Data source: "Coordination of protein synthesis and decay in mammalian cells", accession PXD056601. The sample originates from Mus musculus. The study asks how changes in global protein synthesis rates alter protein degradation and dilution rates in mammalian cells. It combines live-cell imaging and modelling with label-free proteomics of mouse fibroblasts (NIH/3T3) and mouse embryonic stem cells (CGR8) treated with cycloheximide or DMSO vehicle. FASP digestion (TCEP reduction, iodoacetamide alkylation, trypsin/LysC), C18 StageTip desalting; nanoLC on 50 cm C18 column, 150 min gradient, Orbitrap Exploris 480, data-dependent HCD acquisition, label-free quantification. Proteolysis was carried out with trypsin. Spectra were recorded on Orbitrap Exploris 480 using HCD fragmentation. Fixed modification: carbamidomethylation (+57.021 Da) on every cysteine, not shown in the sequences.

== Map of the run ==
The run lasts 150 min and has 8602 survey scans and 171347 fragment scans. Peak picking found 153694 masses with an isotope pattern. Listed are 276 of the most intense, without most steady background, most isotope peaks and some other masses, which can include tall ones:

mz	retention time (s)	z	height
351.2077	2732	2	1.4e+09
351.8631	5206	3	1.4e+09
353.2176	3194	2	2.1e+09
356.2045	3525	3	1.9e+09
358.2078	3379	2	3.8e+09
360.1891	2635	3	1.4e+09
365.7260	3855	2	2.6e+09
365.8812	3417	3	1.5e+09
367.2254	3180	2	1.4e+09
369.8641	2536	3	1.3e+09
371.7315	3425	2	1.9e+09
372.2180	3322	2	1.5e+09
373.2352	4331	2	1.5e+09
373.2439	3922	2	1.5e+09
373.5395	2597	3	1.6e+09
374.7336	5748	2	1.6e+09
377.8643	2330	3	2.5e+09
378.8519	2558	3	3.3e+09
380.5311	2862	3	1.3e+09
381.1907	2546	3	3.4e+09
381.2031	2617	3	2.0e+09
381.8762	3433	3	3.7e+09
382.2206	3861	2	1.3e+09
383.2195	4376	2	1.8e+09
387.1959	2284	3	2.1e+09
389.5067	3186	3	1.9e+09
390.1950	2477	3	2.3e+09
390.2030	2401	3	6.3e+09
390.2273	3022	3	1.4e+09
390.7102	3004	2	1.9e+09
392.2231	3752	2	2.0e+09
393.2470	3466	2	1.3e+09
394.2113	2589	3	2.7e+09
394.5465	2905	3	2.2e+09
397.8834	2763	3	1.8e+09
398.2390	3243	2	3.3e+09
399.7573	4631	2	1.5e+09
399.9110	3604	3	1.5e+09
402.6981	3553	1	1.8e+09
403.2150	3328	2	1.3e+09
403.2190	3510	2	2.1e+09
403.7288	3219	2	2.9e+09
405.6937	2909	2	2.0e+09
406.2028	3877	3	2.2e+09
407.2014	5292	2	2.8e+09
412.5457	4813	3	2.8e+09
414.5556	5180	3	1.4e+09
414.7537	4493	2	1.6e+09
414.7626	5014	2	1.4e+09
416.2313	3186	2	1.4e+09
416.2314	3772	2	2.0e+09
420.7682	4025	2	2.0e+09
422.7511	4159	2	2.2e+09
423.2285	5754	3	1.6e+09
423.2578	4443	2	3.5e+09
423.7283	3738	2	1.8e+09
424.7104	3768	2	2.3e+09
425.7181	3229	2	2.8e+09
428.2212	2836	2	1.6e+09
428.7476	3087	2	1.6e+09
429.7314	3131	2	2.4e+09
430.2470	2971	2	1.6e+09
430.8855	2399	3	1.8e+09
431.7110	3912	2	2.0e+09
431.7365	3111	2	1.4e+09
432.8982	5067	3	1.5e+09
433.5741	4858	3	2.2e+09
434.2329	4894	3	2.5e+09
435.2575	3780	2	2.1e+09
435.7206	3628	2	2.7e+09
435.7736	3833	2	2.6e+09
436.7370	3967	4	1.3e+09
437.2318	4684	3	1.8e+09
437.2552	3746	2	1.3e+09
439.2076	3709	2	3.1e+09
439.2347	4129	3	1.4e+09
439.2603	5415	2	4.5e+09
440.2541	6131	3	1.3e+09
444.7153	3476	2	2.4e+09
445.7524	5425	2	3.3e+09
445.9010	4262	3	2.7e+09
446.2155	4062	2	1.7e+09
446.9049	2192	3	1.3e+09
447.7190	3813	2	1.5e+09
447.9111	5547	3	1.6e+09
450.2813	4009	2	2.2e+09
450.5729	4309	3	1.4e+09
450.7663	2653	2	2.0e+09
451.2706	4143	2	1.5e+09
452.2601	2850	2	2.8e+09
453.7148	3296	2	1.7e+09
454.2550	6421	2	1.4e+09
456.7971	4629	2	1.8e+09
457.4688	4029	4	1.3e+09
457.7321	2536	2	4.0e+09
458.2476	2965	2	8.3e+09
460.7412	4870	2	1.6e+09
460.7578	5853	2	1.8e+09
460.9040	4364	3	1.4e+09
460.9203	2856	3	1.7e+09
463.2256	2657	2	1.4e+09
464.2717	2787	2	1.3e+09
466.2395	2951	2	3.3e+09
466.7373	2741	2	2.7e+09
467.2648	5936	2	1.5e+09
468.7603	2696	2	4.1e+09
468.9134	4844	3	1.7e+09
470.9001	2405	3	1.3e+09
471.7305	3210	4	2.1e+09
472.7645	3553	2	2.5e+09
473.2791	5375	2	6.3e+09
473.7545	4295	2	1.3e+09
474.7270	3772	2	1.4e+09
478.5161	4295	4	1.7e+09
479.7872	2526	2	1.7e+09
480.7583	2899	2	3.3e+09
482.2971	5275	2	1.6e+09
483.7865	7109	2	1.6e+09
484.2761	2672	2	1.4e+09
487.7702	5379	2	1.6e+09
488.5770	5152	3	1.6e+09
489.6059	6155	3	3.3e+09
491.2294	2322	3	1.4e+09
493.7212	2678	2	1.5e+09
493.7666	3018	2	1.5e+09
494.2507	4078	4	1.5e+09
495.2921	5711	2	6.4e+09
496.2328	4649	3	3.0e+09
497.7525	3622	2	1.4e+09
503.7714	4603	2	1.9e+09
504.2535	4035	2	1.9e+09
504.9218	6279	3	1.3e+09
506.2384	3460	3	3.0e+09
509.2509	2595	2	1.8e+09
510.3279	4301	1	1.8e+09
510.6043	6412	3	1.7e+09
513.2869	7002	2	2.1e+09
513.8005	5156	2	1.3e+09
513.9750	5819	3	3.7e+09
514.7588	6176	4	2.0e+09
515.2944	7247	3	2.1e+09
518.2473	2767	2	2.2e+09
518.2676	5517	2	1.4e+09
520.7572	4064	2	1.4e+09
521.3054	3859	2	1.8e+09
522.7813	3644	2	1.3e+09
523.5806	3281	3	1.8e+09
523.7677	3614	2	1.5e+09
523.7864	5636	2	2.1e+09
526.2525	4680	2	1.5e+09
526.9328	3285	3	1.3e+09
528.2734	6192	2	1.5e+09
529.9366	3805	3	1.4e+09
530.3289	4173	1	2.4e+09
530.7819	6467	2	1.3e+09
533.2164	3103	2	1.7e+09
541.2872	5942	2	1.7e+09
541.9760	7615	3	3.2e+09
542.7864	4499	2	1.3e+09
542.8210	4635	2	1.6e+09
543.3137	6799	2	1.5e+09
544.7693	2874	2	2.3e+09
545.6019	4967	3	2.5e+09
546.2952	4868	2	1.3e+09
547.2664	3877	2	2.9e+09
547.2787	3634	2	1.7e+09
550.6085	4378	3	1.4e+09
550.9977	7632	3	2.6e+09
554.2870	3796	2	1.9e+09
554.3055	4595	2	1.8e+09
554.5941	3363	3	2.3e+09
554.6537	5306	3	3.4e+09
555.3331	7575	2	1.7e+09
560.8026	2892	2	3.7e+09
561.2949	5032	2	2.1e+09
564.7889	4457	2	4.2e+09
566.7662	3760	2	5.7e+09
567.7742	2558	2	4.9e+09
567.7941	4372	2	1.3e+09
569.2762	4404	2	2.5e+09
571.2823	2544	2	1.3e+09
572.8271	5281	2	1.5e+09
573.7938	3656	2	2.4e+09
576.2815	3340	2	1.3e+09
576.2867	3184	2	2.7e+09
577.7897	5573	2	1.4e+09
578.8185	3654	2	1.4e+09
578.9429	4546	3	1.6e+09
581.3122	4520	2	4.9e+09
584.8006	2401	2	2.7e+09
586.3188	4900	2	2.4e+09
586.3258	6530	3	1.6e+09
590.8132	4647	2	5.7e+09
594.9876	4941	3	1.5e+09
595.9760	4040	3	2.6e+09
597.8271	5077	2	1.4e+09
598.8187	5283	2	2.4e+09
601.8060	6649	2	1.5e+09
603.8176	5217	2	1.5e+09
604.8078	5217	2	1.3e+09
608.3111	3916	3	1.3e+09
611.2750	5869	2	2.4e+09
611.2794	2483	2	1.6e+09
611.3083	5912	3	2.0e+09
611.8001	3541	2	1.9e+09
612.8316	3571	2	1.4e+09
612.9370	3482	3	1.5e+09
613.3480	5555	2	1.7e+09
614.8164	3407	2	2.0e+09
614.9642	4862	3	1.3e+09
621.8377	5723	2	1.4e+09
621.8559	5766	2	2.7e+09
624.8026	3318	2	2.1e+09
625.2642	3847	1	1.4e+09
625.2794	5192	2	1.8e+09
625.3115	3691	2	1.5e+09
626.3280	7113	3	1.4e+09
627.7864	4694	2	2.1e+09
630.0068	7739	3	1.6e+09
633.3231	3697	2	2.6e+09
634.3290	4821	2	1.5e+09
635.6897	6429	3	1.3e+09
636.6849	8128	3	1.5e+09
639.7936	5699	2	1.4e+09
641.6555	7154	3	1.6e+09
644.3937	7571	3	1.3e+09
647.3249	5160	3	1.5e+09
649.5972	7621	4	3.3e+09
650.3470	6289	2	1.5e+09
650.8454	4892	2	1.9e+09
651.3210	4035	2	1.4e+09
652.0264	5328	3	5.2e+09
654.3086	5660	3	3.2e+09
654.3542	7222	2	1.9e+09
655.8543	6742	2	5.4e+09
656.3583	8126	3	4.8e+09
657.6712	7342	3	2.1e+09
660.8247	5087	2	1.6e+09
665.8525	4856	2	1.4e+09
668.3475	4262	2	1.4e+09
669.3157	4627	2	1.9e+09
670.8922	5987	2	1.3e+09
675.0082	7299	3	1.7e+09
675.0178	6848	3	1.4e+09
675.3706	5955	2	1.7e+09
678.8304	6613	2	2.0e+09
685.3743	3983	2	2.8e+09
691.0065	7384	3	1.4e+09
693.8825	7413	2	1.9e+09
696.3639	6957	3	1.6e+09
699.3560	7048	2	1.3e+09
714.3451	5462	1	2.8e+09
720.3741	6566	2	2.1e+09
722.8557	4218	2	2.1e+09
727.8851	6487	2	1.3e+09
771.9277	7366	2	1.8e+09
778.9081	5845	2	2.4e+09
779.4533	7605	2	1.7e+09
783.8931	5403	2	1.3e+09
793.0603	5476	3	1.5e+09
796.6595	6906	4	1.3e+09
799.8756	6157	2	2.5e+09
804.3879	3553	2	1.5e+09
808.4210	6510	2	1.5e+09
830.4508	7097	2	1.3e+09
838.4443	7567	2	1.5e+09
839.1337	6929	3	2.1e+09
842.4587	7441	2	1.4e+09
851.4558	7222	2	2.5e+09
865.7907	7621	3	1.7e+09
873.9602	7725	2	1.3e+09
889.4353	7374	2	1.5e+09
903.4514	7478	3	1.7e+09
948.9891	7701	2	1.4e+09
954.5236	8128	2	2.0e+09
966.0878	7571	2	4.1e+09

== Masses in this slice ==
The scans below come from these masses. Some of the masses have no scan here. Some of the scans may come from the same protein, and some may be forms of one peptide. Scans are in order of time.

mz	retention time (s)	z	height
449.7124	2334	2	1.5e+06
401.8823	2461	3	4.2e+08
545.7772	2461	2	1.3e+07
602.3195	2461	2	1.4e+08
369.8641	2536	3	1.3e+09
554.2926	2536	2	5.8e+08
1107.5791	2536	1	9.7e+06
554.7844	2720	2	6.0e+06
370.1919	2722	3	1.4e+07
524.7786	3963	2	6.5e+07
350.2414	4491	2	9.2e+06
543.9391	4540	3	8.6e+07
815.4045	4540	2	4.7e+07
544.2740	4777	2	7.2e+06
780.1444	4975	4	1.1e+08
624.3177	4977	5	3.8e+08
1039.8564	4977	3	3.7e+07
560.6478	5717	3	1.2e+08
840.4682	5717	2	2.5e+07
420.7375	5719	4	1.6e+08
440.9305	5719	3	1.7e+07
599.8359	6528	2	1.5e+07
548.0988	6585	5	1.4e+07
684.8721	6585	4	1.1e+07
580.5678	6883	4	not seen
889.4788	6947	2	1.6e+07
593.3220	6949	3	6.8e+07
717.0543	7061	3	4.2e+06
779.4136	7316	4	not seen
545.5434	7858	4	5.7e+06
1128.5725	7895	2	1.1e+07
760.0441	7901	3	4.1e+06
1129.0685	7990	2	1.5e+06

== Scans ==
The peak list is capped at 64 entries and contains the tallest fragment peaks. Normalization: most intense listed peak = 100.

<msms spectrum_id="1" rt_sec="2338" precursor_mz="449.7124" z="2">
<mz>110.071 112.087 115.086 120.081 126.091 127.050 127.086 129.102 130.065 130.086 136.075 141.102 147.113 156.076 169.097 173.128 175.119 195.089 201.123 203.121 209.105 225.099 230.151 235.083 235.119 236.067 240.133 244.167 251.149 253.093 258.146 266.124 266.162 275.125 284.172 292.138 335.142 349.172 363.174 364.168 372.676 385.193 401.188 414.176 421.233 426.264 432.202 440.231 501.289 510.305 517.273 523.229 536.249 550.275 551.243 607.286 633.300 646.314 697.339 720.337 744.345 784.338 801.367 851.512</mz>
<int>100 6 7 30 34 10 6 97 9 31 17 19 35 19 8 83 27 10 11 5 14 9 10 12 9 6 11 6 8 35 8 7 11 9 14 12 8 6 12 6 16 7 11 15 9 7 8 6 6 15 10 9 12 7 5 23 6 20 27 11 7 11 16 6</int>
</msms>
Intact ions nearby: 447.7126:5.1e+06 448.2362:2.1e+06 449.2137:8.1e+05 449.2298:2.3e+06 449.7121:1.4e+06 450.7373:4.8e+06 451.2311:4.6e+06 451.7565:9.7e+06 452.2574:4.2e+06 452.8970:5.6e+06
Best hit: PGHACTQK (high, 99%)
Protein: Fructose-bisphosphate aldolase A (Aldoa, P05064)
Identified fragments: 147.113: y1; 536.249: y4; 607.286: y5; 744.345: y6; 372.676: y6^2; 801.367: y7; 401.188: y7^2; 292.138: b3; 363.174: b4; 129.102: y1-H2O; 130.086: y1-NH3; 258.146: y2-NH3; 784.338: y7-NH3; 127.086: a2; 266.124: internal-GHA; 110.071: imm(H)

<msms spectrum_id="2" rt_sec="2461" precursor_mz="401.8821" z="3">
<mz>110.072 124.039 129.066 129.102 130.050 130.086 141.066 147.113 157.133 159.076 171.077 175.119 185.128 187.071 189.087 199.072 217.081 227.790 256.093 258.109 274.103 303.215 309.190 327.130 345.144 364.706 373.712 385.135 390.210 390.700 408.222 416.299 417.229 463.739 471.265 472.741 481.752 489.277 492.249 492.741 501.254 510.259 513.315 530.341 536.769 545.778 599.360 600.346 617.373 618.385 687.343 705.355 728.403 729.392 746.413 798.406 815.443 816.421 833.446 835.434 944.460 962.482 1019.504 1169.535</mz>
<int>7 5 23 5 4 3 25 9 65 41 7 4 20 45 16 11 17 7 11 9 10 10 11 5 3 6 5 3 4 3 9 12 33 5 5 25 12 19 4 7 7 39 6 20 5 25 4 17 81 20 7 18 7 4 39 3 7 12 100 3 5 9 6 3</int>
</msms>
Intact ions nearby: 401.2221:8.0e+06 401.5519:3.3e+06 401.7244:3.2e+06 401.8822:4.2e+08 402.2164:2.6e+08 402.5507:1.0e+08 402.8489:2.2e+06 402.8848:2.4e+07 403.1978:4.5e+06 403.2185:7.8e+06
Best hit: LAGESESNLRK (high, 99%)
Protein: Transitional endoplasmic reticulum ATPase (Vcp, Q01853)
Identified fragments: 147.113: y1; 303.215: y2; 416.299: y3; 530.341: y4; 617.373: y5; 309.190: y5^2; 746.413: y6; 373.712: y6^2; 833.446: y7; 417.229: y7^2; 962.482: y8; 481.752: y8^2; 1019.504: y9; 510.259: y9^2; 545.778: y10^2; 185.128: b2; 129.102: y1-H2O; 130.086: y1-NH3; 513.315: y4-NH3; 599.360: y5-H2O; 600.346: y5-NH3; 728.403: y6-H2O; 729.392: y6-NH3; 364.706: y6-H2O^2; 815.443: y7-H2O; 816.421: y7-NH3; 408.222: y7-H2O^2; 472.741: y8-H2O^2; 501.254: y9-H2O^2; 536.769: y10-H2O^2; 157.133: a2; 129.066: internal-AG; 159.076: internal-GE-CO; 187.071: internal-GE; 189.087: internal-ES-CO; 199.072: internal-ES-H2O; 217.081: internal-ES; 256.093: internal-GES-H2O; 258.109: internal-AGE; 274.103: internal-GES; 471.265: internal-SNLR

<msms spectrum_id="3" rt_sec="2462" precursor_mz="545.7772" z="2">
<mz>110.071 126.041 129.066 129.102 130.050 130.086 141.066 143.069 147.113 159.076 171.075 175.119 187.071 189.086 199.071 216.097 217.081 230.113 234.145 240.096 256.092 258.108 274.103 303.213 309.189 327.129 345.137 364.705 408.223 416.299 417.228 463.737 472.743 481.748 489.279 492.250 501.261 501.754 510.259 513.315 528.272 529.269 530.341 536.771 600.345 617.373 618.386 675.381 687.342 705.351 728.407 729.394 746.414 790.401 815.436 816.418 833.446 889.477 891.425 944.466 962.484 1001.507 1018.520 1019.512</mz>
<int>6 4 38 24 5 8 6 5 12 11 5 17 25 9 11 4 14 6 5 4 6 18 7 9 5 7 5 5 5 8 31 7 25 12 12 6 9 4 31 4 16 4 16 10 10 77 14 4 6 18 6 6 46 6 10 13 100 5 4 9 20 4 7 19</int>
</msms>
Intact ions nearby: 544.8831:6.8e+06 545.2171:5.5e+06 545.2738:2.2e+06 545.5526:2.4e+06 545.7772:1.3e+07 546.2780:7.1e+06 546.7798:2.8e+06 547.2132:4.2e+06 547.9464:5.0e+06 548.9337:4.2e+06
Against scan 2, the neutral mass is about 113.08 Da lighter. The two peak together, so the shorter may have broken off the longer in the ion source. The peaks in common include scan 2's y5^2, y6, y7, y7^2, y8, y8^2, y9 and y9^2.
Best hit: AGESESNLRK (high, 99%)
Protein: Transitional endoplasmic reticulum ATPase (Vcp, Q01853)
Identified fragments: 147.113: y1; 303.213: y2; 416.299: y3; 530.341: y4; 617.373: y5; 309.189: y5^2; 746.414: y6; 833.446: y7; 417.228: y7^2; 962.484: y8; 481.748: y8^2; 1019.512: y9; 510.259: y9^2; 129.066: b2; 258.108: b3; 345.137: b4; 129.102: y1-H2O; 130.086: y1-NH3; 513.315: y4-NH3; 600.345: y5-NH3; 728.407: y6-H2O; 729.394: y6-NH3; 364.705: y6-H2O^2; 815.436: y7-H2O; 816.418: y7-NH3; 408.223: y7-H2O^2; 472.743: y8-H2O^2; 1001.507: y9-H2O; 240.096: b3-H2O; 327.129: b4-H2O; 230.113: a3; 536.771: precursor-H2O^2; 159.076: internal-GE-CO; 187.071: internal-GE; 189.086: internal-ES-CO; 199.071: internal-ES-H2O; 217.081: internal-ES; 256.092: internal-GES-H2O; 274.103: internal-GES

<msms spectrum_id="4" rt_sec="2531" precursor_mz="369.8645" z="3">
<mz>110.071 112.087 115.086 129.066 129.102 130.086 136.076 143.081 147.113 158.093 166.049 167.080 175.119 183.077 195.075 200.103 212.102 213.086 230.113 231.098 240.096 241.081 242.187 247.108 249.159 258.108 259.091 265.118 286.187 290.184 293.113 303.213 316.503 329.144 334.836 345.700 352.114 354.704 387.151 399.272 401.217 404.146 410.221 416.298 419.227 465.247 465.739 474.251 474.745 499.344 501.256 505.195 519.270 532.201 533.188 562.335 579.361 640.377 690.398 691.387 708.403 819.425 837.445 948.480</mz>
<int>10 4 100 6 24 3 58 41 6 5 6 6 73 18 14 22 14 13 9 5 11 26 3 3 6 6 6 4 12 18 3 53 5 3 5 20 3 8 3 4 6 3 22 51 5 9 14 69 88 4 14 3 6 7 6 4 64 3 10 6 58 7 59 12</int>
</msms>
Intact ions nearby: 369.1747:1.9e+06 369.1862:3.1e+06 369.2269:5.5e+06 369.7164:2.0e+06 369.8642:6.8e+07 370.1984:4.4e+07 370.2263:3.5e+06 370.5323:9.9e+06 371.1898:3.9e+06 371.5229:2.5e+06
Best hit: AAQEEYIKR (high, 99%)
Protein: Fructose-bisphosphate aldolase A (Aldoa, P05064)
Identified fragments: 175.119: y1; 303.213: y2; 416.298: y3; 579.361: y4; 290.184: y4^2; 708.403: y5; 354.704: y5^2; 837.445: y6; 419.227: y6^2; 143.081: b2; 158.093: y1-NH3; 286.187: y2-NH3; 399.272: y3-NH3; 562.335: y4-NH3; 690.398: y5-H2O; 345.700: y5-H2O^2; 410.221: y6-H2O^2; 948.480: y7-NH3; 474.251: y7-H2O^2; 474.745: y7-NH3^2; 115.086: a2; 200.103: internal-AQ; 230.113: internal-QE-CO; 231.098: internal-EE-CO; 240.096: internal-QE-H2O; 241.081: internal-EE-H2O; 242.187: internal-IK; 258.108: internal-QE; 259.091: internal-EE; 265.118: internal-EY-CO; 293.113: internal-EY; 329.144: internal-AQE; 387.151: internal-QEE; 112.087: imm(R-NH3); 136.076: imm(Y)

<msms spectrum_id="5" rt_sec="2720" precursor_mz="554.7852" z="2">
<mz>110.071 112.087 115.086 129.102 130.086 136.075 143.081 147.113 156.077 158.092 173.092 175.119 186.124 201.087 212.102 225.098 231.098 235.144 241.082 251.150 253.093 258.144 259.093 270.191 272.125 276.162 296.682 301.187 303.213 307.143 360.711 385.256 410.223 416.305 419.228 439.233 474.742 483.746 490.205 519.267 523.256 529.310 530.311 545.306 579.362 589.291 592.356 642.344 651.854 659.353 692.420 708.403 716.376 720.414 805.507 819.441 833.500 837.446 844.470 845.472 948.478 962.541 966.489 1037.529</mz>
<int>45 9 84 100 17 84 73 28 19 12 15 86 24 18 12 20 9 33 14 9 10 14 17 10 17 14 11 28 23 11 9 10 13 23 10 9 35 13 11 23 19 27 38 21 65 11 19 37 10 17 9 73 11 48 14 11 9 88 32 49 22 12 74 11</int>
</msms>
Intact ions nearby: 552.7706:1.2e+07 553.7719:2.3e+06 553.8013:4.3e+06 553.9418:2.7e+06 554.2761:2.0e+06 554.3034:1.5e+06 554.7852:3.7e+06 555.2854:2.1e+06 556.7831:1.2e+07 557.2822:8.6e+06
Against scan 4, this peptide measures about 0.98 Da heavier. The peaks in common include scan 4's b2, y1, y2, y4, y5, y6 and y6^2.
Best hit: AAQ[Deamidated]EEYIKR (high, 99%)
Protein: Fructose-bisphosphate aldolase A (Aldoa, P05064)
Identified fragments: 175.119: y1; 303.213: y2; 579.362: y4; 708.403: y5; 837.446: y6; 419.228: y6^2; 966.489: y7; 483.746: y7^2; 1037.529: y8; 519.267: y8^2; 143.081: b2; 272.125: b3; 158.092: y1-NH3; 819.441: y6-H2O; 410.223: y6-H2O^2; 948.478: y7-H2O; 474.742: y7-H2O^2; 115.086: a2; 173.092: internal-AQ[Deamidated]-CO; 201.087: internal-AQ[Deamidated]; 231.098: internal-Q[Deamidated]E-CO; 241.082: internal-Q[Deamidated]E-H2O; 259.093: internal-Q[Deamidated]E; 112.087: imm(R-NH3); 136.075: imm(Y)

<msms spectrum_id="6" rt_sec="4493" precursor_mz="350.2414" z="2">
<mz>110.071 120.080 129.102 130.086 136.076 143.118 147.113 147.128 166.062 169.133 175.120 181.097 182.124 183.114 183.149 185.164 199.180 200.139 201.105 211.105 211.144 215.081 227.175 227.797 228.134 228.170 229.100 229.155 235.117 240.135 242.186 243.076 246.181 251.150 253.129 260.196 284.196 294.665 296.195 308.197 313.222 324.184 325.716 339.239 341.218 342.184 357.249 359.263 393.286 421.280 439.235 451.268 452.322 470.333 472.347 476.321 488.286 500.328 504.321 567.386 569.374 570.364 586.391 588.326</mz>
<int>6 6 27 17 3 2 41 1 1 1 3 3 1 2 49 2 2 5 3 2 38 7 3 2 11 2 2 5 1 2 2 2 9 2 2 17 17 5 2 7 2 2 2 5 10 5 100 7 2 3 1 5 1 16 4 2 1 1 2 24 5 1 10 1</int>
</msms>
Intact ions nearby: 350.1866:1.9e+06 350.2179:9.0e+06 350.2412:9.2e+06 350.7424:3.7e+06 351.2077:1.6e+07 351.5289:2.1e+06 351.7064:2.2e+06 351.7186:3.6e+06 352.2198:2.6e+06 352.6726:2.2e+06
Best hit: LGGIVLK (high, 98%)
Protein: Sacsin (Sacs, Q9JLC8)
Identified fragments: 147.113: y1; 260.196: y2; 359.263: y3; 472.347: y4; 586.391: y6; 228.134: b3; 341.218: b4; 129.102: y1-H2O; 130.086: y1-NH3; 242.186: y2-H2O; 143.118: a2; 200.139: a3; 313.222: a4

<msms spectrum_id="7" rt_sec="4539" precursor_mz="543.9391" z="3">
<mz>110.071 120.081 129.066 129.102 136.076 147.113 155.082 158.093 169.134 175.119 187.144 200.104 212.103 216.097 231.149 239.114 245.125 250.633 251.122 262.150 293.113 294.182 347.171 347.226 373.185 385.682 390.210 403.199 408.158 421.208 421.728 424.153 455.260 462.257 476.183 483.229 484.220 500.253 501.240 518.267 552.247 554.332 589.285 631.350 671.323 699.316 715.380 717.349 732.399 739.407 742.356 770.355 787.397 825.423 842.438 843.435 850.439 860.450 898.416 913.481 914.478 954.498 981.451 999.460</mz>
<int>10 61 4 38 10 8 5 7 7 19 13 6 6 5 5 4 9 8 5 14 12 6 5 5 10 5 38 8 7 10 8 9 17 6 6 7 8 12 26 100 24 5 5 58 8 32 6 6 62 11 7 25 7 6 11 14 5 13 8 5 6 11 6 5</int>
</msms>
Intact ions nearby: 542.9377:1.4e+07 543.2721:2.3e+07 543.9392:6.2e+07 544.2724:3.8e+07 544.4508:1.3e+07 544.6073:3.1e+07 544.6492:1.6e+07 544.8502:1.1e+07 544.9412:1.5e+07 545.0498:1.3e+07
Best hit: KYEMFAQTLQQSR (high, 99%)
Protein: Transitional endoplasmic reticulum ATPase (Vcp, Q01853)
Identified fragments: 175.119: y1; 262.150: y2; 390.210: y3; 518.267: y4; 631.350: y5; 732.399: y6; 860.450: y7; 421.208: b3; 552.247: b4; 699.316: b5; 770.355: b6; 385.682: b6^2; 898.416: b7; 999.460: b8; 158.093: y1-NH3; 245.125: y2-NH3; 373.185: y3-NH3; 500.253: y4-H2O; 501.240: y4-NH3; 250.633: y4-H2O^2; 251.122: y4-NH3^2; 715.380: y6-NH3; 842.438: y7-H2O; 843.435: y7-NH3; 421.728: y7-H2O^2; 913.481: y8-H2O; 914.478: y8-NH3; 742.356: y12-H2O^2; 403.199: b3-H2O; 981.451: b8-H2O; 671.323: a5; 200.104: internal-AQ; 216.097: internal-QS; 293.113: internal-YE; 347.171: internal-FAQ; 408.158: internal-EMF; 424.153: internal-YEM; 120.081: imm(F); 136.076: imm(Y)

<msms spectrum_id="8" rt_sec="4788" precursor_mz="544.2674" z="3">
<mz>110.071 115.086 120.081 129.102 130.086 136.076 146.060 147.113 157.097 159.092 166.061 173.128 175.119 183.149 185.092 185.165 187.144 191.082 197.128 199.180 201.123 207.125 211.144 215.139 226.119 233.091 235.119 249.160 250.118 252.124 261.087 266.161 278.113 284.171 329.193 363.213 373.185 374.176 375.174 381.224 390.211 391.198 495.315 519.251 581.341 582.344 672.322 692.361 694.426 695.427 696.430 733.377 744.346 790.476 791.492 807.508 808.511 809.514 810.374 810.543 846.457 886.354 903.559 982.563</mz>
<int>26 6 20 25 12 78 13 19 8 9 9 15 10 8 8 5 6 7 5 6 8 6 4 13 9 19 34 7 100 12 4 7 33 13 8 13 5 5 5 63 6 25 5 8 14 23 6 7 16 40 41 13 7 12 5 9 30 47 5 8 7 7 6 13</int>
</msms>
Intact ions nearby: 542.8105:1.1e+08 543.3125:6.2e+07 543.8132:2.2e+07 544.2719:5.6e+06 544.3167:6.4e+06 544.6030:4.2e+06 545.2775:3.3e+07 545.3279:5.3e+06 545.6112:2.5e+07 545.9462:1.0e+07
Best hit: KYEMFAQTLQ[Deamidated]QSR (very low, 25%); else KYEMFAQTLQQ[Deamidated]SR (very low, 10%)
Protein: Transitional endoplasmic reticulum ATPase (Vcp, Q01853), if the peptide is right
Identified fragments for the first candidate: 175.119: y1; 390.211: y3; 519.251: y4; 733.377: y6; 373.185: y3-NH3; 120.081: imm(F); 136.076: imm(Y)

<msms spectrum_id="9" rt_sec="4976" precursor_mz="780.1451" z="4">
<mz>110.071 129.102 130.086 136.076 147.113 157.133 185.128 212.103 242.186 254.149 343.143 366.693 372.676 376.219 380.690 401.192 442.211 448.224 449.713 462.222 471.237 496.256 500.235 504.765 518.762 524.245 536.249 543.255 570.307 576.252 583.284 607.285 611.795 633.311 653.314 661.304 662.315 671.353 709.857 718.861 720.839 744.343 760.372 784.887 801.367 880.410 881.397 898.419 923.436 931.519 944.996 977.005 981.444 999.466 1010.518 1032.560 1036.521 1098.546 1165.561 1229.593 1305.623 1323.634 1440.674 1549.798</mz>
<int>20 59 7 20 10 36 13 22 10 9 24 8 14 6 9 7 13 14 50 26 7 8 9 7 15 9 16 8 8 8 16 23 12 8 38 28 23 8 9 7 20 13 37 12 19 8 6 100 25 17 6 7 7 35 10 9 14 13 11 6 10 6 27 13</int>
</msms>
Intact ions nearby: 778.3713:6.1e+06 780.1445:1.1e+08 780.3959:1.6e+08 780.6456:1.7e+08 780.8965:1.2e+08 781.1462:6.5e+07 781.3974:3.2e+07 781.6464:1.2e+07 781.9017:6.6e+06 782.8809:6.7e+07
Compared with scan 1, the neutral mass is about 2219.14 Da heavier. Shared peaks include scan 1's y1, y4, y5, y6, y6^2 and y7.
Best hit: ALSDHHVYLEGTLLKPNMVTPGHACTQK (high, 99%)
Protein: Fructose-bisphosphate aldolase A (Aldoa, P05064)
Identified fragments: 147.113: y1; 376.219: y3; 536.249: y4; 607.285: y5; 744.343: y6; 372.676: y6^2; 801.367: y7; 898.419: y8; 449.713: y8^2; 999.466: y9; 500.235: y9^2; 1440.674: y13; 720.839: y13^2; 784.887: y14^2; 977.005: y18^2; 185.128: b2; 524.245: b5; 661.304: b6; 760.372: b7; 380.690: b7^2; 923.436: b8; 462.222: b8^2; 1036.521: b9; 518.762: b9^2; 1165.561: b10; 583.284: b10^2; 611.795: b11^2; 1323.634: b12; 662.315: b12^2; 718.861: b13^2; 1549.798: b14; 944.996: b17^2; 1010.518: b18^2; 129.102: y1-H2O; 130.086: y1-NH3; 880.410: y8-H2O; 881.397: y8-NH3; 254.149: b3-H2O; 1305.623: b12-H2O; 653.314: b12-H2O^2; 709.857: b13-H2O^2; 157.133: a2; 633.311: a6; 212.103: internal-PN; 242.186: internal-LK; 343.143: internal-PNM; 442.211: internal-PNMV; 471.237: internal-KPNM; 543.255: internal-PNMVT; 110.071: imm(H); 136.076: imm(Y)

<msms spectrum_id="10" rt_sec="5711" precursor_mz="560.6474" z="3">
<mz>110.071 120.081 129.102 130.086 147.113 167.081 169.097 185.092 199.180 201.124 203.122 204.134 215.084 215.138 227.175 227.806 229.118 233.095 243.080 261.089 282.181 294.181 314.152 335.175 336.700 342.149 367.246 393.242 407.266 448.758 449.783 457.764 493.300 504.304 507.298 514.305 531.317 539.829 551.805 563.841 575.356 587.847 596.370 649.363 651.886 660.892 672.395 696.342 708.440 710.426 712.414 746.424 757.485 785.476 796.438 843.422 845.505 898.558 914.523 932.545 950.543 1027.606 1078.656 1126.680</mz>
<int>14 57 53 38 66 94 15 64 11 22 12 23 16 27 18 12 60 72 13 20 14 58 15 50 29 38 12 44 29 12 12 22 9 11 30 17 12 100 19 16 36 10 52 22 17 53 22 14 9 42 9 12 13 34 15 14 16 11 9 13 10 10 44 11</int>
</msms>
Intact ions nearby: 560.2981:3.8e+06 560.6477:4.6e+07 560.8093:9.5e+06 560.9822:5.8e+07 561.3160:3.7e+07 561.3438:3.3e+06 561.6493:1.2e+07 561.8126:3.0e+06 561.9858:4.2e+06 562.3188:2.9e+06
Best hit: EMVELPLRHPALFK (high, 99%)
Protein: Transitional endoplasmic reticulum ATPase (Vcp, Q01853)
Identified fragments: 147.113: y1; 294.181: y2; 407.266: y3; 204.134: y3^2; 575.356: y5; 712.414: y6; 1078.656: y9; 539.829: y9^2; 596.370: y10^2; 660.892: y11^2; 710.426: y12^2; 261.089: b2; 129.102: y1-H2O; 130.086: y1-NH3; 531.317: y9-NH3^2; 651.886: y11-H2O^2; 243.080: b2-H2O; 342.149: b3-H2O; 233.095: a2; 169.097: internal-PA; 201.124: internal-VE-CO; 229.118: internal-VE; 282.181: internal-PAL; 367.246: internal-PLR; 504.304: internal-PLRH; 672.395: internal-PLRHPA; 110.071: imm(H); 120.081: imm(F)

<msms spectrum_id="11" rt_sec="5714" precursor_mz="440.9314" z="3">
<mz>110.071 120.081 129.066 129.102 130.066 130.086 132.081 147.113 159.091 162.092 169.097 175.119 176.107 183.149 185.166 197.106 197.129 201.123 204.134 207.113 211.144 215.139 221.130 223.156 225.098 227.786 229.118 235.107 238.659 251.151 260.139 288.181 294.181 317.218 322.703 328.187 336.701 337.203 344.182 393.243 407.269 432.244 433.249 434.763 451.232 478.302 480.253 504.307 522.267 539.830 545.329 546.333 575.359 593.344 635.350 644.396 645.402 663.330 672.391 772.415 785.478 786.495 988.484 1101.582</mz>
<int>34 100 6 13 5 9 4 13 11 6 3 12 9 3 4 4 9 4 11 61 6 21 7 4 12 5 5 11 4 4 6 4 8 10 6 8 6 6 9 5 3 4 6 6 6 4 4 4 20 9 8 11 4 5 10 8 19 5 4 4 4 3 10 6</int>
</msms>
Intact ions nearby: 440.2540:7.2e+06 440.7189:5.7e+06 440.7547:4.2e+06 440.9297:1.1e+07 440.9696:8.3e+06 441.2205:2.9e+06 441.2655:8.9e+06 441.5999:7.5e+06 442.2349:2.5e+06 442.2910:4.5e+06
Against scan 10, the neutral mass is about 359.15 Da lighter. Shared peaks include that scan's y1, y2, y3, y3^2, y5 and y9^2.
Best hit: ELPLRHPALFK (fairly high, 95%)
Protein: Transitional endoplasmic reticulum ATPase (Vcp, Q01853)
Identified fragments: 147.113: y1; 294.181: y2; 407.269: y3; 204.134: y3^2; 478.302: y4; 575.359: y5; 288.181: y5^2; 434.763: y7^2; 539.830: y9^2; 129.102: y1-H2O; 130.086: y1-NH3; 215.139: a2; 504.307: internal-PLRH; 672.391: internal-PLRHPA; 110.071: imm(H); 120.081: imm(F)

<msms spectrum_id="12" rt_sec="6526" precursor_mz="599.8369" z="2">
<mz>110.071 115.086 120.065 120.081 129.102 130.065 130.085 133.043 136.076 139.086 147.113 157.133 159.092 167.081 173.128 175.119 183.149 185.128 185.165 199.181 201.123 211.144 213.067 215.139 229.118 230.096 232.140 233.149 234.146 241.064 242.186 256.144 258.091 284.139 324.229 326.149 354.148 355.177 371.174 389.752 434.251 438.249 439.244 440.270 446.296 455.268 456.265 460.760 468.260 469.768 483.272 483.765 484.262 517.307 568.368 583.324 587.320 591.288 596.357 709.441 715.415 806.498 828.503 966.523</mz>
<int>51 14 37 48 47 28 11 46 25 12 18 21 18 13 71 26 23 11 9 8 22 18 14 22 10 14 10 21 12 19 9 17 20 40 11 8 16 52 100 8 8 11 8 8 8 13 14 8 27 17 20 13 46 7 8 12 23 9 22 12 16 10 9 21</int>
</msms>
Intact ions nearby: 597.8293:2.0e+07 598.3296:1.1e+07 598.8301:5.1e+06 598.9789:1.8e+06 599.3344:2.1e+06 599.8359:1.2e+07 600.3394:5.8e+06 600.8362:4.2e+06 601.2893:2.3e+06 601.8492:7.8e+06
Best hit: CPLLKPWALT (high, 99%)
Protein: Fructose-bisphosphate aldolase A (Aldoa, P05064)
Identified fragments: 120.065: y1; 233.149: y2; 587.320: y5; 715.415: y6; 828.503: y7; 258.091: b2; 371.174: b3; 484.262: b4; 966.523: b8; 483.765: b8^2; 215.139: y2-H2O; 439.244: b7-H2O^2; 133.043: a1; 230.096: a2; 456.265: a4; 324.229: internal-PLL; 355.177: internal-PWA; 468.260: internal-PWAL; 483.272: internal-KPWA; 159.092: imm(W)

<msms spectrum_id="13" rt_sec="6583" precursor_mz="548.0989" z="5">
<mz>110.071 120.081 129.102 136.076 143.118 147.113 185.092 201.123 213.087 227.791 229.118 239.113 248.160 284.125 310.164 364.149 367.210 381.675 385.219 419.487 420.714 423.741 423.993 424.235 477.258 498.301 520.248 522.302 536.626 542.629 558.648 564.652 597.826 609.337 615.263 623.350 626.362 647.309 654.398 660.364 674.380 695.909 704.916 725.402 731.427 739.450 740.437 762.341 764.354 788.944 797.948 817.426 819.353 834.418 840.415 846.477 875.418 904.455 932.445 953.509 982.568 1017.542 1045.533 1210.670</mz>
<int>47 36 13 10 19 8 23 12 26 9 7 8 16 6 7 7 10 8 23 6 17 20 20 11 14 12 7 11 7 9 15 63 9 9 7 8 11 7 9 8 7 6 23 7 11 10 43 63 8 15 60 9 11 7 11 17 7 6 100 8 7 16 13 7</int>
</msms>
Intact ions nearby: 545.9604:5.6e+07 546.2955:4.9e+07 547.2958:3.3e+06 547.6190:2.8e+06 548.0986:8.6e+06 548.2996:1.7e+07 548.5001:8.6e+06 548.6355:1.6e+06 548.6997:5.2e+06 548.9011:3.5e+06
Best hit: FDREVDIGIPDATGRLEILQIHTK (high, 99%)
Protein: Transitional endoplasmic reticulum ATPase (Vcp, Q01853)
Identified fragments: 147.113: y1; 248.160: y2; 385.219: y3; 498.301: y4; 626.362: y5; 739.450: y6; 654.398: y11^2; 704.916: y12^2; 740.437: y13^2; 797.948: y14^2; 846.477: y15^2; 564.652: y15^3; 647.309: b5; 762.341: b6; 381.675: b6^2; 875.418: b7; 932.445: b8; 1045.533: b9; 129.102: y1-H2O; 367.210: y3-H2O; 609.337: y5-NH3; 695.909: y12-H2O^2; 731.427: y13-H2O^2; 788.944: y14-H2O^2; 904.455: a8; 1017.542: a9; 185.092: internal-PD-CO; 201.123: internal-EV-CO; 213.087: internal-PD; 229.118: internal-EV; 239.113: internal-HT; 284.125: internal-PDA; 110.071: imm(H); 120.081: imm(F)

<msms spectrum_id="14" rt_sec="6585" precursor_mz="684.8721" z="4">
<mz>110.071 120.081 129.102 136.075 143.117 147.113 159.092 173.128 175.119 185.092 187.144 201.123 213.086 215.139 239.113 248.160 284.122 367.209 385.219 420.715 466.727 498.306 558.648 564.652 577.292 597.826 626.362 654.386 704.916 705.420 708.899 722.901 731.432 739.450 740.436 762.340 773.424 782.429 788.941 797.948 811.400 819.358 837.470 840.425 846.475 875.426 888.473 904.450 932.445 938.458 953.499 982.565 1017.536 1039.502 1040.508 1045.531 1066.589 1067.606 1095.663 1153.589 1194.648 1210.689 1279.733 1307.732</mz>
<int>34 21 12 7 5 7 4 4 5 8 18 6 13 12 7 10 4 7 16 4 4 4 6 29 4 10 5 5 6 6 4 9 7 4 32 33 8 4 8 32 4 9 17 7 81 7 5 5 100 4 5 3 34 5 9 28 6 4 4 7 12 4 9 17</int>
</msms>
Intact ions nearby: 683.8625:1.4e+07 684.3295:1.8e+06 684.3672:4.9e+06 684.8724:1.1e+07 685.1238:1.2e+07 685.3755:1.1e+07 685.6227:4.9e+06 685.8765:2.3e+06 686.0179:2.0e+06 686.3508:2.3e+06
Same neutral mass as scan 13, in a different charge state and at about the same time. Recurring here: that scan's y5, y6, y11^2, y12^2, y13^2, y14^2, y15^2 and y15^3.
Best hit: FDREVDIGIPDATGRLEILQIHTK (high, 99%)
Protein: Transitional endoplasmic reticulum ATPase (Vcp, Q01853)
Identified fragments: 147.113: y1; 248.160: y2; 385.219: y3; 498.306: y4; 626.362: y5; 739.450: y6; 654.386: y11^2; 704.916: y12^2; 740.436: y13^2; 797.948: y14^2; 846.475: y15^2; 564.652: y15^3; 773.424: y21^3; 762.340: b6; 875.426: b7; 932.445: b8; 466.727: b8^2; 1045.531: b9; 129.102: y1-H2O; 367.209: y3-H2O; 731.432: y13-H2O^2; 788.941: y14-H2O^2; 837.470: y15-H2O^2; 904.450: a8; 1017.536: a9; 185.092: internal-PD-CO; 213.086: internal-PD; 239.113: internal-HT; 284.122: internal-PDA; 110.071: imm(H); 120.081: imm(F); 705.420: y12^2 M+1

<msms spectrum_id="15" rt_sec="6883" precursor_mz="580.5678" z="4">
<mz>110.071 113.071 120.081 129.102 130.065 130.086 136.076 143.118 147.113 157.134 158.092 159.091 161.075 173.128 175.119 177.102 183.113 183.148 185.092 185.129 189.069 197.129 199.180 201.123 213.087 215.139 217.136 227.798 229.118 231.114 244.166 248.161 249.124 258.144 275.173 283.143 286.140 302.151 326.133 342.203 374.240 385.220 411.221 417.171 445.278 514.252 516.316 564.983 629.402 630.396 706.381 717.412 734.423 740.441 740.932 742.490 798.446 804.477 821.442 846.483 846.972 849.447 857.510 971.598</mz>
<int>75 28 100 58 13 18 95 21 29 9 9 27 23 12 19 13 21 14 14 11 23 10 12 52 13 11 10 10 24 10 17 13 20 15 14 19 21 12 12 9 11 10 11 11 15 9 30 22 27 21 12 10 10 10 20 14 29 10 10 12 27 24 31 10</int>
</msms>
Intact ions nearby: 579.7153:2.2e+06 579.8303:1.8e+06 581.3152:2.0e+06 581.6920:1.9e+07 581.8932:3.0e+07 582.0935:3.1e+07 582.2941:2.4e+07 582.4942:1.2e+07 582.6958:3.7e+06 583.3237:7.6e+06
Against scan 13, this peptide measures about 417.22 Da lighter. The peaks in common include scan 13's y1, y2 and y3.
Best hit: EVDIGIPDATGRLEILQ[Deamidated]IHTK (fairly high, 95%)
Protein: Transitional endoplasmic reticulum ATPase (Vcp, Q01853)
Identified fragments: 147.113: y1; 248.161: y2; 385.220: y3; 740.441: y6; 740.932: y13^2; 798.446: y14^2; 564.983: y15^3; 229.118: b2; 514.252: b5; 846.972: b16^2; 129.102: y1-H2O; 130.086: y1-NH3; 326.133: b3-H2O; 706.381: b7-H2O; 201.123: a2; 286.140: internal-DIG; 110.071: imm(H)

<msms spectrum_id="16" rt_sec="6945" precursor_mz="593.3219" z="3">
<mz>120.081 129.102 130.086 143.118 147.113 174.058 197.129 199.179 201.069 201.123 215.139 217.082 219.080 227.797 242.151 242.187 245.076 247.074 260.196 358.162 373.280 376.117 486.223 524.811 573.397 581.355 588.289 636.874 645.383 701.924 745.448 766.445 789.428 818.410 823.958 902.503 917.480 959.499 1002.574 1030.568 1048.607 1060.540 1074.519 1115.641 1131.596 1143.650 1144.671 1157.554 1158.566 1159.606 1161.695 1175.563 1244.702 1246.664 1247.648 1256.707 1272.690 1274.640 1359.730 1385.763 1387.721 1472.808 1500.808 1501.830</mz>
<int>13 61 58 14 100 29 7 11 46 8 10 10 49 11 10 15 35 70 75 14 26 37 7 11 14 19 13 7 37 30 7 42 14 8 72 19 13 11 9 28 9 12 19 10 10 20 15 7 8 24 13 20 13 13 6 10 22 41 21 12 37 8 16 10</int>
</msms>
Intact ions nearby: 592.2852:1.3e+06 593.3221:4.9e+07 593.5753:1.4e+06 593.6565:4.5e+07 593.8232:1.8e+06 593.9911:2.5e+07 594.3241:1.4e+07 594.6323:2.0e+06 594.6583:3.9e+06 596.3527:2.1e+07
Best hit: MDELQLFRGDTVLLK (high, 99%)
Protein: Transitional endoplasmic reticulum ATPase (Vcp, Q01853)
Identified fragments: 147.113: y1; 260.196: y2; 373.280: y3; 573.397: y5; 745.448: y7; 1048.607: y9; 524.811: y9^2; 1161.695: y10; 581.355: y10^2; 645.383: y11^2; 701.924: y12^2; 766.445: y13^2; 823.958: y14^2; 247.074: b2; 376.117: b3; 129.102: y1-H2O; 130.086: y1-NH3; 242.187: y2-H2O; 1144.671: y10-NH3; 636.874: y11-NH3^2; 219.080: a2; 201.123: internal-TV; 217.082: internal-DT; 242.151: internal-LQ; 245.076: internal-DE; 358.162: internal-DEL; 120.081: imm(F)

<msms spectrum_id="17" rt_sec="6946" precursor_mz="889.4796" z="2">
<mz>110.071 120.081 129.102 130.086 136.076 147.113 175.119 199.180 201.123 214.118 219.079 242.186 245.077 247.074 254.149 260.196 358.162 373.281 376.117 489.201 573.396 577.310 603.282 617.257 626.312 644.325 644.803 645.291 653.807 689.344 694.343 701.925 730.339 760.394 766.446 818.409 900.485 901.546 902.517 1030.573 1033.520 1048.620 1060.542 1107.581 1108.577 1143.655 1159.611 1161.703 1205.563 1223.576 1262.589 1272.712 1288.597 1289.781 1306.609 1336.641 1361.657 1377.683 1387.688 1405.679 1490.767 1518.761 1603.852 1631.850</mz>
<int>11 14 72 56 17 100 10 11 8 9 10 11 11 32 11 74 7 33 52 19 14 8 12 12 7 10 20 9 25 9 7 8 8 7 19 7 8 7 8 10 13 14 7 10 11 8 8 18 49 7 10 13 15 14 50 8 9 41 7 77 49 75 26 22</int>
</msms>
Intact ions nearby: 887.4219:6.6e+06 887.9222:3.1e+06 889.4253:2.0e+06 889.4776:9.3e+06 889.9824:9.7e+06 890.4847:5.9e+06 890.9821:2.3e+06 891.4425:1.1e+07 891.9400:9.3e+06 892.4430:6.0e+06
The same neutral mass as scan 16, in a different charge state and at about the same time. Recurring here: scan 16's y1, y2, y3, y5, y9, y10, y12^2 and y13^2.
Best hit: MDELQLFRGDTVLLK (high, 99%)
Protein: Transitional endoplasmic reticulum ATPase (Vcp, Q01853)
Identified fragments: 147.113: y1; 260.196: y2; 373.281: y3; 573.396: y5; 901.546: y8; 1048.620: y9; 1161.703: y10; 701.925: y12^2; 766.446: y13^2; 247.074: b2; 376.117: b3; 489.201: b4; 617.257: b5; 730.339: b6; 1033.520: b8; 1205.563: b10; 603.282: b10^2; 1306.609: b11; 653.807: b11^2; 1405.679: b12; 1518.761: b13; 1631.850: b14; 129.102: y1-H2O; 130.086: y1-NH3; 242.186: y2-H2O; 1288.597: b11-H2O; 644.803: b11-H2O^2; 645.291: b11-NH3^2; 694.343: b12-H2O^2; 219.079: a2; 1377.683: a12; 1490.767: a13; 1603.852: a14; 201.123: internal-TV; 245.077: internal-DE; 358.162: internal-DEL; 120.081: imm(F)

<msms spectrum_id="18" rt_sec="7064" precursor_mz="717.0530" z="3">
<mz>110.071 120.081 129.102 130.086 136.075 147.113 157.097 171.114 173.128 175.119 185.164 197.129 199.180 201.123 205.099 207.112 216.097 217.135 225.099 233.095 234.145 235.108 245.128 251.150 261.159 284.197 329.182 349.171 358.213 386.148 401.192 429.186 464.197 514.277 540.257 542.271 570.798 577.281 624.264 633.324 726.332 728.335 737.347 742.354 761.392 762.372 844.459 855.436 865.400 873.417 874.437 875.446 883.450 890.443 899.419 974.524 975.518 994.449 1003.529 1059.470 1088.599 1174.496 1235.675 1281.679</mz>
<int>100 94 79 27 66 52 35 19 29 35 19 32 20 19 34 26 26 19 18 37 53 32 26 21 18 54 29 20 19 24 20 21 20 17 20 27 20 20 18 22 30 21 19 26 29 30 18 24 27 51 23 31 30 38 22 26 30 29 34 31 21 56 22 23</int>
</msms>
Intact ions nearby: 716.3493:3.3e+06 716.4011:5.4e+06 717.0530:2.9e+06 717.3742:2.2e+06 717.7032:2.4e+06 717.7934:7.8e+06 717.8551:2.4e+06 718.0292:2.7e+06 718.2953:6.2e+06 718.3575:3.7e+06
Best hit: LGLVPCGAVGVLLHETQEQK isolated at M+1 (fairly high, 90%)
Protein: Sacsin (Sacs, Q9JLC8)
Identified fragments: 147.113: y1; 633.324: y5; 762.372: y6; 899.419: y7; 1281.679: y11; 883.450: y16^2; 171.114: b2; 284.197: b3; 129.102: y1-H2O; 130.086: y1-NH3; 874.437: y16-H2O^2; 386.148: internal-PCGA; 110.071: imm(H)

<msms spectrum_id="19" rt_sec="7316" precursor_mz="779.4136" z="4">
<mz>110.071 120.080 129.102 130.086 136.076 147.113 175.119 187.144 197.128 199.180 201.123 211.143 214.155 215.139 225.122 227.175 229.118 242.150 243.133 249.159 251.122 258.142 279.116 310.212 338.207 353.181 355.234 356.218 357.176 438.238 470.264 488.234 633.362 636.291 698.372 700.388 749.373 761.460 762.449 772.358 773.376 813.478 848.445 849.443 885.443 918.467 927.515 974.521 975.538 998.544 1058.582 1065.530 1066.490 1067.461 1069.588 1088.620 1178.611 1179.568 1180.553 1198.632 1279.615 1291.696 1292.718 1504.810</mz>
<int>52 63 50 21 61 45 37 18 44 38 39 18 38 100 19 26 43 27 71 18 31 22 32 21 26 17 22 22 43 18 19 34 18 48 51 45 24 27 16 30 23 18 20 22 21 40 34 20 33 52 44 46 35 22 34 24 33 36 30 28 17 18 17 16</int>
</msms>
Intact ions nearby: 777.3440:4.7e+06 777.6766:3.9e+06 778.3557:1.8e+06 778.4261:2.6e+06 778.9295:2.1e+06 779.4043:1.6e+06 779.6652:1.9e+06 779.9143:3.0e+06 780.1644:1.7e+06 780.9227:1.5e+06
Best hit: Q[Deamidated]LLLTADDRVNPCIGGVILFHETLYQK (medium, 70%); else QLLLTADDRVN[Deamidated]PCIGGVILFHETLYQK (very low, 10%); else QLLLTADDRVNPCIGGVILFHETLYQK isolated at M+1 (very low, 10%)
Protein: Fructose-bisphosphate aldolase A (Aldoa, P05064)
Identified fragments for the first candidate: 147.113: y1; 438.238: y3; 918.467: y7; 1065.530: y8; 1178.611: y9; 1291.696: y10; 1504.810: y13; 243.133: b2; 356.218: b3; 749.373: b13^2; 129.102: y1-H2O; 130.086: y1-NH3; 258.142: y2-NH3; 225.122: b2-H2O; 338.207: b3-H2O; 215.139: a2; 110.071: imm(H); 120.080: imm(F); 136.076: imm(Y)

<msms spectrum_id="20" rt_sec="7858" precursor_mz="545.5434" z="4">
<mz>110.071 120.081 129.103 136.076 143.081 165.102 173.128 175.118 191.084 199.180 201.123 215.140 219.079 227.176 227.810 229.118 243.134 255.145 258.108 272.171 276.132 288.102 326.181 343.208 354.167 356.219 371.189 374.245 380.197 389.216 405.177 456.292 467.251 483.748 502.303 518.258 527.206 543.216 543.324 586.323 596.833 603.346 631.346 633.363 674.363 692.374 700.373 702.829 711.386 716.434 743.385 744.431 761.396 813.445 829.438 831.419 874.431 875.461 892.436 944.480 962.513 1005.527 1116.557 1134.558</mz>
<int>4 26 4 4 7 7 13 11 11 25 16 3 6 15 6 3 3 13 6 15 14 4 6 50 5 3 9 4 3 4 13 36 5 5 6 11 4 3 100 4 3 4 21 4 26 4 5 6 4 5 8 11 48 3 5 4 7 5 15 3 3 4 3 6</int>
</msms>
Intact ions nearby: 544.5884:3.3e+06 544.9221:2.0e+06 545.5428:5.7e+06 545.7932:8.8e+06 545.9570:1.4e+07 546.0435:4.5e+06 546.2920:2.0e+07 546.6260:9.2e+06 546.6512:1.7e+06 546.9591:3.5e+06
Best hit: ETLQSTVDILLHHIFQER (fairly high, 90%)
Protein: Sacsin (Sacs, Q9JLC8)
Identified fragments: 175.118: y1; 692.374: y5; 829.438: y6; 483.748: y7^2; 596.833: y9^2; 874.431: b8; 674.363: y5-H2O; 110.071: imm(H); 120.081: imm(F)

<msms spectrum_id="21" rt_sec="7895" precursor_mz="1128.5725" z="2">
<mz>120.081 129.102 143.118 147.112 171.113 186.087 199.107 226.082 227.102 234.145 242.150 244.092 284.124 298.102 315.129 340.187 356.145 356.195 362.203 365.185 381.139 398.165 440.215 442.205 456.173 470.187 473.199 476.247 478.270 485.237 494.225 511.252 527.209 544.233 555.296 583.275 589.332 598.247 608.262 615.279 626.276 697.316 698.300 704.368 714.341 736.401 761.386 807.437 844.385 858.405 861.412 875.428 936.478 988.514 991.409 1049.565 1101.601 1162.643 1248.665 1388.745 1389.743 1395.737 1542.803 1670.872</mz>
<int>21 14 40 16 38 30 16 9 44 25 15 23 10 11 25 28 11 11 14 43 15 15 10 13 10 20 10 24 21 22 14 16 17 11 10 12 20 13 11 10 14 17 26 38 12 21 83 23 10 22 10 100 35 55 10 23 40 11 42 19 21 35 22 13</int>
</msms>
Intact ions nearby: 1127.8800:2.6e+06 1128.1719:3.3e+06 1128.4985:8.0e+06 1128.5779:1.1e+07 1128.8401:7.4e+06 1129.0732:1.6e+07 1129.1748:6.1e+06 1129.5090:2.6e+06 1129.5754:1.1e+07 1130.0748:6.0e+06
Best hit: AVANETGAFFFLINGPEIMSK (high, 99%)
Protein: Transitional endoplasmic reticulum ATPase (Vcp, Q01853)
Identified fragments: 147.112: y1; 234.145: y2; 365.185: y3; 478.270: y4; 704.368: y6; 761.386: y7; 875.428: y8; 988.514: y9; 1101.601: y10; 1248.665: y11; 1395.737: y12; 1542.803: y13; 1670.872: y15; 171.113: b2; 242.150: b3; 356.195: b4; 485.237: b5; 714.341: b8; 861.412: b9; 129.102: y1-H2O; 858.405: y8-NH3; 626.276: b7-NH3; 697.316: b8-NH3; 844.385: b9-NH3; 143.118: a2; 186.087: internal-AN; 199.107: internal-PE-CO; 226.082: internal-NE-H2O; 227.102: internal-PE; 244.092: internal-NE; 284.124: internal-GPE; 315.129: internal-ANE; 340.187: internal-PEI; 398.165: internal-NGPE; 555.296: internal-FFFL; 120.081: imm(F)
Probably mixed in: GFTDADNTWEPEENLDCPELIEAFLNSQK, charge 3, m/z 1128.16; its peaks: 362.203: y3; 476.247: y4; 589.332: y5; 736.401: y6; 807.437: y7; 936.478: y8; 1049.565: y9; 1162.643: y10; 1388.745: y12

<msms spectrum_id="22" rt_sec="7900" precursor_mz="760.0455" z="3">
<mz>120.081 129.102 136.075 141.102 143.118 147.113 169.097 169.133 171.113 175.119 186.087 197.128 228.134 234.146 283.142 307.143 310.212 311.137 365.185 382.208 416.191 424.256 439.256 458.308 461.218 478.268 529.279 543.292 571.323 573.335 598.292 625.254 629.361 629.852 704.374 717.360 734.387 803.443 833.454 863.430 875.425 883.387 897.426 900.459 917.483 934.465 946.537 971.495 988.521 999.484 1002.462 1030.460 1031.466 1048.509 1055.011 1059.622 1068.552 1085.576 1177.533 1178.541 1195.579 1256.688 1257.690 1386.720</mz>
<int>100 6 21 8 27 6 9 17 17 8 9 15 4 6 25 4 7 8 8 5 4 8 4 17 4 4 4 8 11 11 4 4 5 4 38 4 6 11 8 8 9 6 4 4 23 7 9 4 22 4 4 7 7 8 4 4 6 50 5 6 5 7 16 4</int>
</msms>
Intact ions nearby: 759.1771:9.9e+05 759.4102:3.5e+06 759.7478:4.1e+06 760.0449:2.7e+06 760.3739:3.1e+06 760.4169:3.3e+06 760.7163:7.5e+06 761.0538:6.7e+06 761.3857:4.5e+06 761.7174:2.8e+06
Compared with scan 21, this peptide measures about 21.98 Da heavier. The peaks in common include scan 21's b2, y1, y2, y3, y4, y6, y8 and y9. Moved by the same mass: scan 21's b9 to 883.387.
Best hit: AVANETGAFFFLINGPEIMSK plus a sodium ion in place of a proton (+21.982 Da), site not determined (fairly high, 90%)
Protein: Transitional endoplasmic reticulum ATPase (Vcp, Q01853)
Identified fragments: 147.113: y1; 234.146: y2; 365.185: y3; 478.268: y4; 704.374: y6; 875.425: y8; 988.521: y9; 171.113: b2; 883.387: b9; 1030.460: b10; 1177.533: b11; 129.102: y1-H2O; 971.495: y9-NH3; 143.118: a2; 1002.462: a10; 382.208: internal-INGP; 120.081: imm(F); 1031.466: b10 M+1; 1178.541: b11 M+1

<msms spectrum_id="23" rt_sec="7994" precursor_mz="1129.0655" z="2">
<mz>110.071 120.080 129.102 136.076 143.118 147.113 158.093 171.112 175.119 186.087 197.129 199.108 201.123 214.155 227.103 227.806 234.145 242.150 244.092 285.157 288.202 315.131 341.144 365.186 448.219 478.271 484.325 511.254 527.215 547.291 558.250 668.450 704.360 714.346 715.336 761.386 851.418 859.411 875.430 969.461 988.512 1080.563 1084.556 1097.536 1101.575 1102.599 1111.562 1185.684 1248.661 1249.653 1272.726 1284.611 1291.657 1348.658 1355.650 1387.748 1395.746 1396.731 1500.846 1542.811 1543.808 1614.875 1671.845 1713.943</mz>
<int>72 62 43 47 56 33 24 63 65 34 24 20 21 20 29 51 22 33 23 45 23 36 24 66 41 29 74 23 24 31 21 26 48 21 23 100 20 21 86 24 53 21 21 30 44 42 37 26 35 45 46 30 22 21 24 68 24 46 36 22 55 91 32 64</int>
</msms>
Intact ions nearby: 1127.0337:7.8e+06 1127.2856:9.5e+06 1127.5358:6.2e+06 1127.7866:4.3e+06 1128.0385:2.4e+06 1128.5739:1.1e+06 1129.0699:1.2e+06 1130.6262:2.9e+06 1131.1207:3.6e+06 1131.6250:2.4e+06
Best hit: no reliable match

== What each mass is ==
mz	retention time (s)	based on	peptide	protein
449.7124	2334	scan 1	PGHACTQK	Aldoa
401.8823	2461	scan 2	LAGESESNLRK	Vcp
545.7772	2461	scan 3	AGESESNLRK	Vcp
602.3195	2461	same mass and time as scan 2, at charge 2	LAGESESNLRK	Vcp
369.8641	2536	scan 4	AAQEEYIKR	Aldoa
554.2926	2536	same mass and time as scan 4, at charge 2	AAQEEYIKR	Aldoa
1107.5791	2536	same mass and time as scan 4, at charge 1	AAQEEYIKR	Aldoa
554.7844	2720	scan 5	AAQ[Deamidated]EEYIKR	Aldoa
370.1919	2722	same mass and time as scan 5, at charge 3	AAQ[Deamidated]EEYIKR	Aldoa
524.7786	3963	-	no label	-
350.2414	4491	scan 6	LGGIVLK	Sacs
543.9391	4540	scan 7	KYEMFAQTLQQSR	Vcp
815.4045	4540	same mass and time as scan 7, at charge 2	KYEMFAQTLQQSR	Vcp
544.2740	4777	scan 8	KYEMFAQTLQ[Deamidated]QSR (only a guess)	Vcp, if the peptide is right
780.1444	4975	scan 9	ALSDHHVYLEGTLLKPNMVTPGHACTQK	Aldoa
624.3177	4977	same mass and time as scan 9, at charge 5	ALSDHHVYLEGTLLKPNMVTPGHACTQK	Aldoa
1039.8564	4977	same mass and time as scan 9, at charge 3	ALSDHHVYLEGTLLKPNMVTPGHACTQK	Aldoa
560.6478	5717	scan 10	EMVELPLRHPALFK	Vcp
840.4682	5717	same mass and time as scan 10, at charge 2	EMVELPLRHPALFK	Vcp
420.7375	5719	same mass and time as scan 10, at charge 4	EMVELPLRHPALFK	Vcp
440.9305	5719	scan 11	ELPLRHPALFK	Vcp
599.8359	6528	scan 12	CPLLKPWALT	Aldoa
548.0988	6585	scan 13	FDREVDIGIPDATGRLEILQIHTK	Vcp
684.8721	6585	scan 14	FDREVDIGIPDATGRLEILQIHTK	Vcp
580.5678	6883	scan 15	EVDIGIPDATGRLEILQ[Deamidated]IHTK	Vcp
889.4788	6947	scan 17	MDELQLFRGDTVLLK	Vcp
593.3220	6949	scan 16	MDELQLFRGDTVLLK	Vcp
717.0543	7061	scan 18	LGLVPCGAVGVLLHETQEQK isolated at M+1	Sacs
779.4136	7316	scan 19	Q[Deamidated]LLLTADDRVNPCIGGVILFHETLYQK (modification uncertain)	Aldoa
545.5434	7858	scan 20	ETLQSTVDILLHHIFQER	Sacs
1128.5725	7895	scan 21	AVANETGAFFFLINGPEIMSK	Vcp
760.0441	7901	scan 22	AVANETGAFFFLINGPEIMSK + a sodium ion in place of a proton (+21.982 Da) (site open)	Vcp
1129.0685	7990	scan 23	no label	-

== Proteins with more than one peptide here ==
- Scans 1, 4, 5, 9, 12 and 19: 5 peptides of Fructose-bisphosphate aldolase A (Aldoa, P05064). These scans cover residues 61-87, 216-243, 290-299 and 323-331 of its 364 residues.
- Scans 2, 3, 7, 10, 11, 13, 14, 15, 16, 17, 21 and 22: 9 peptides of Transitional endoplasmic reticulum ATPase (Vcp, Q01853). These scans cover residues 46-60, 218-231, 257-288, 363-386 and 754-766 of its 806 residues. Scan 8 may belong here too.
- Scans 6, 18 and 20: 3 peptides of Sacsin (Sacs, Q9JLC8). These scans cover residues 849-855, 1843-1862 and 3621-3638 of its 4582 residues.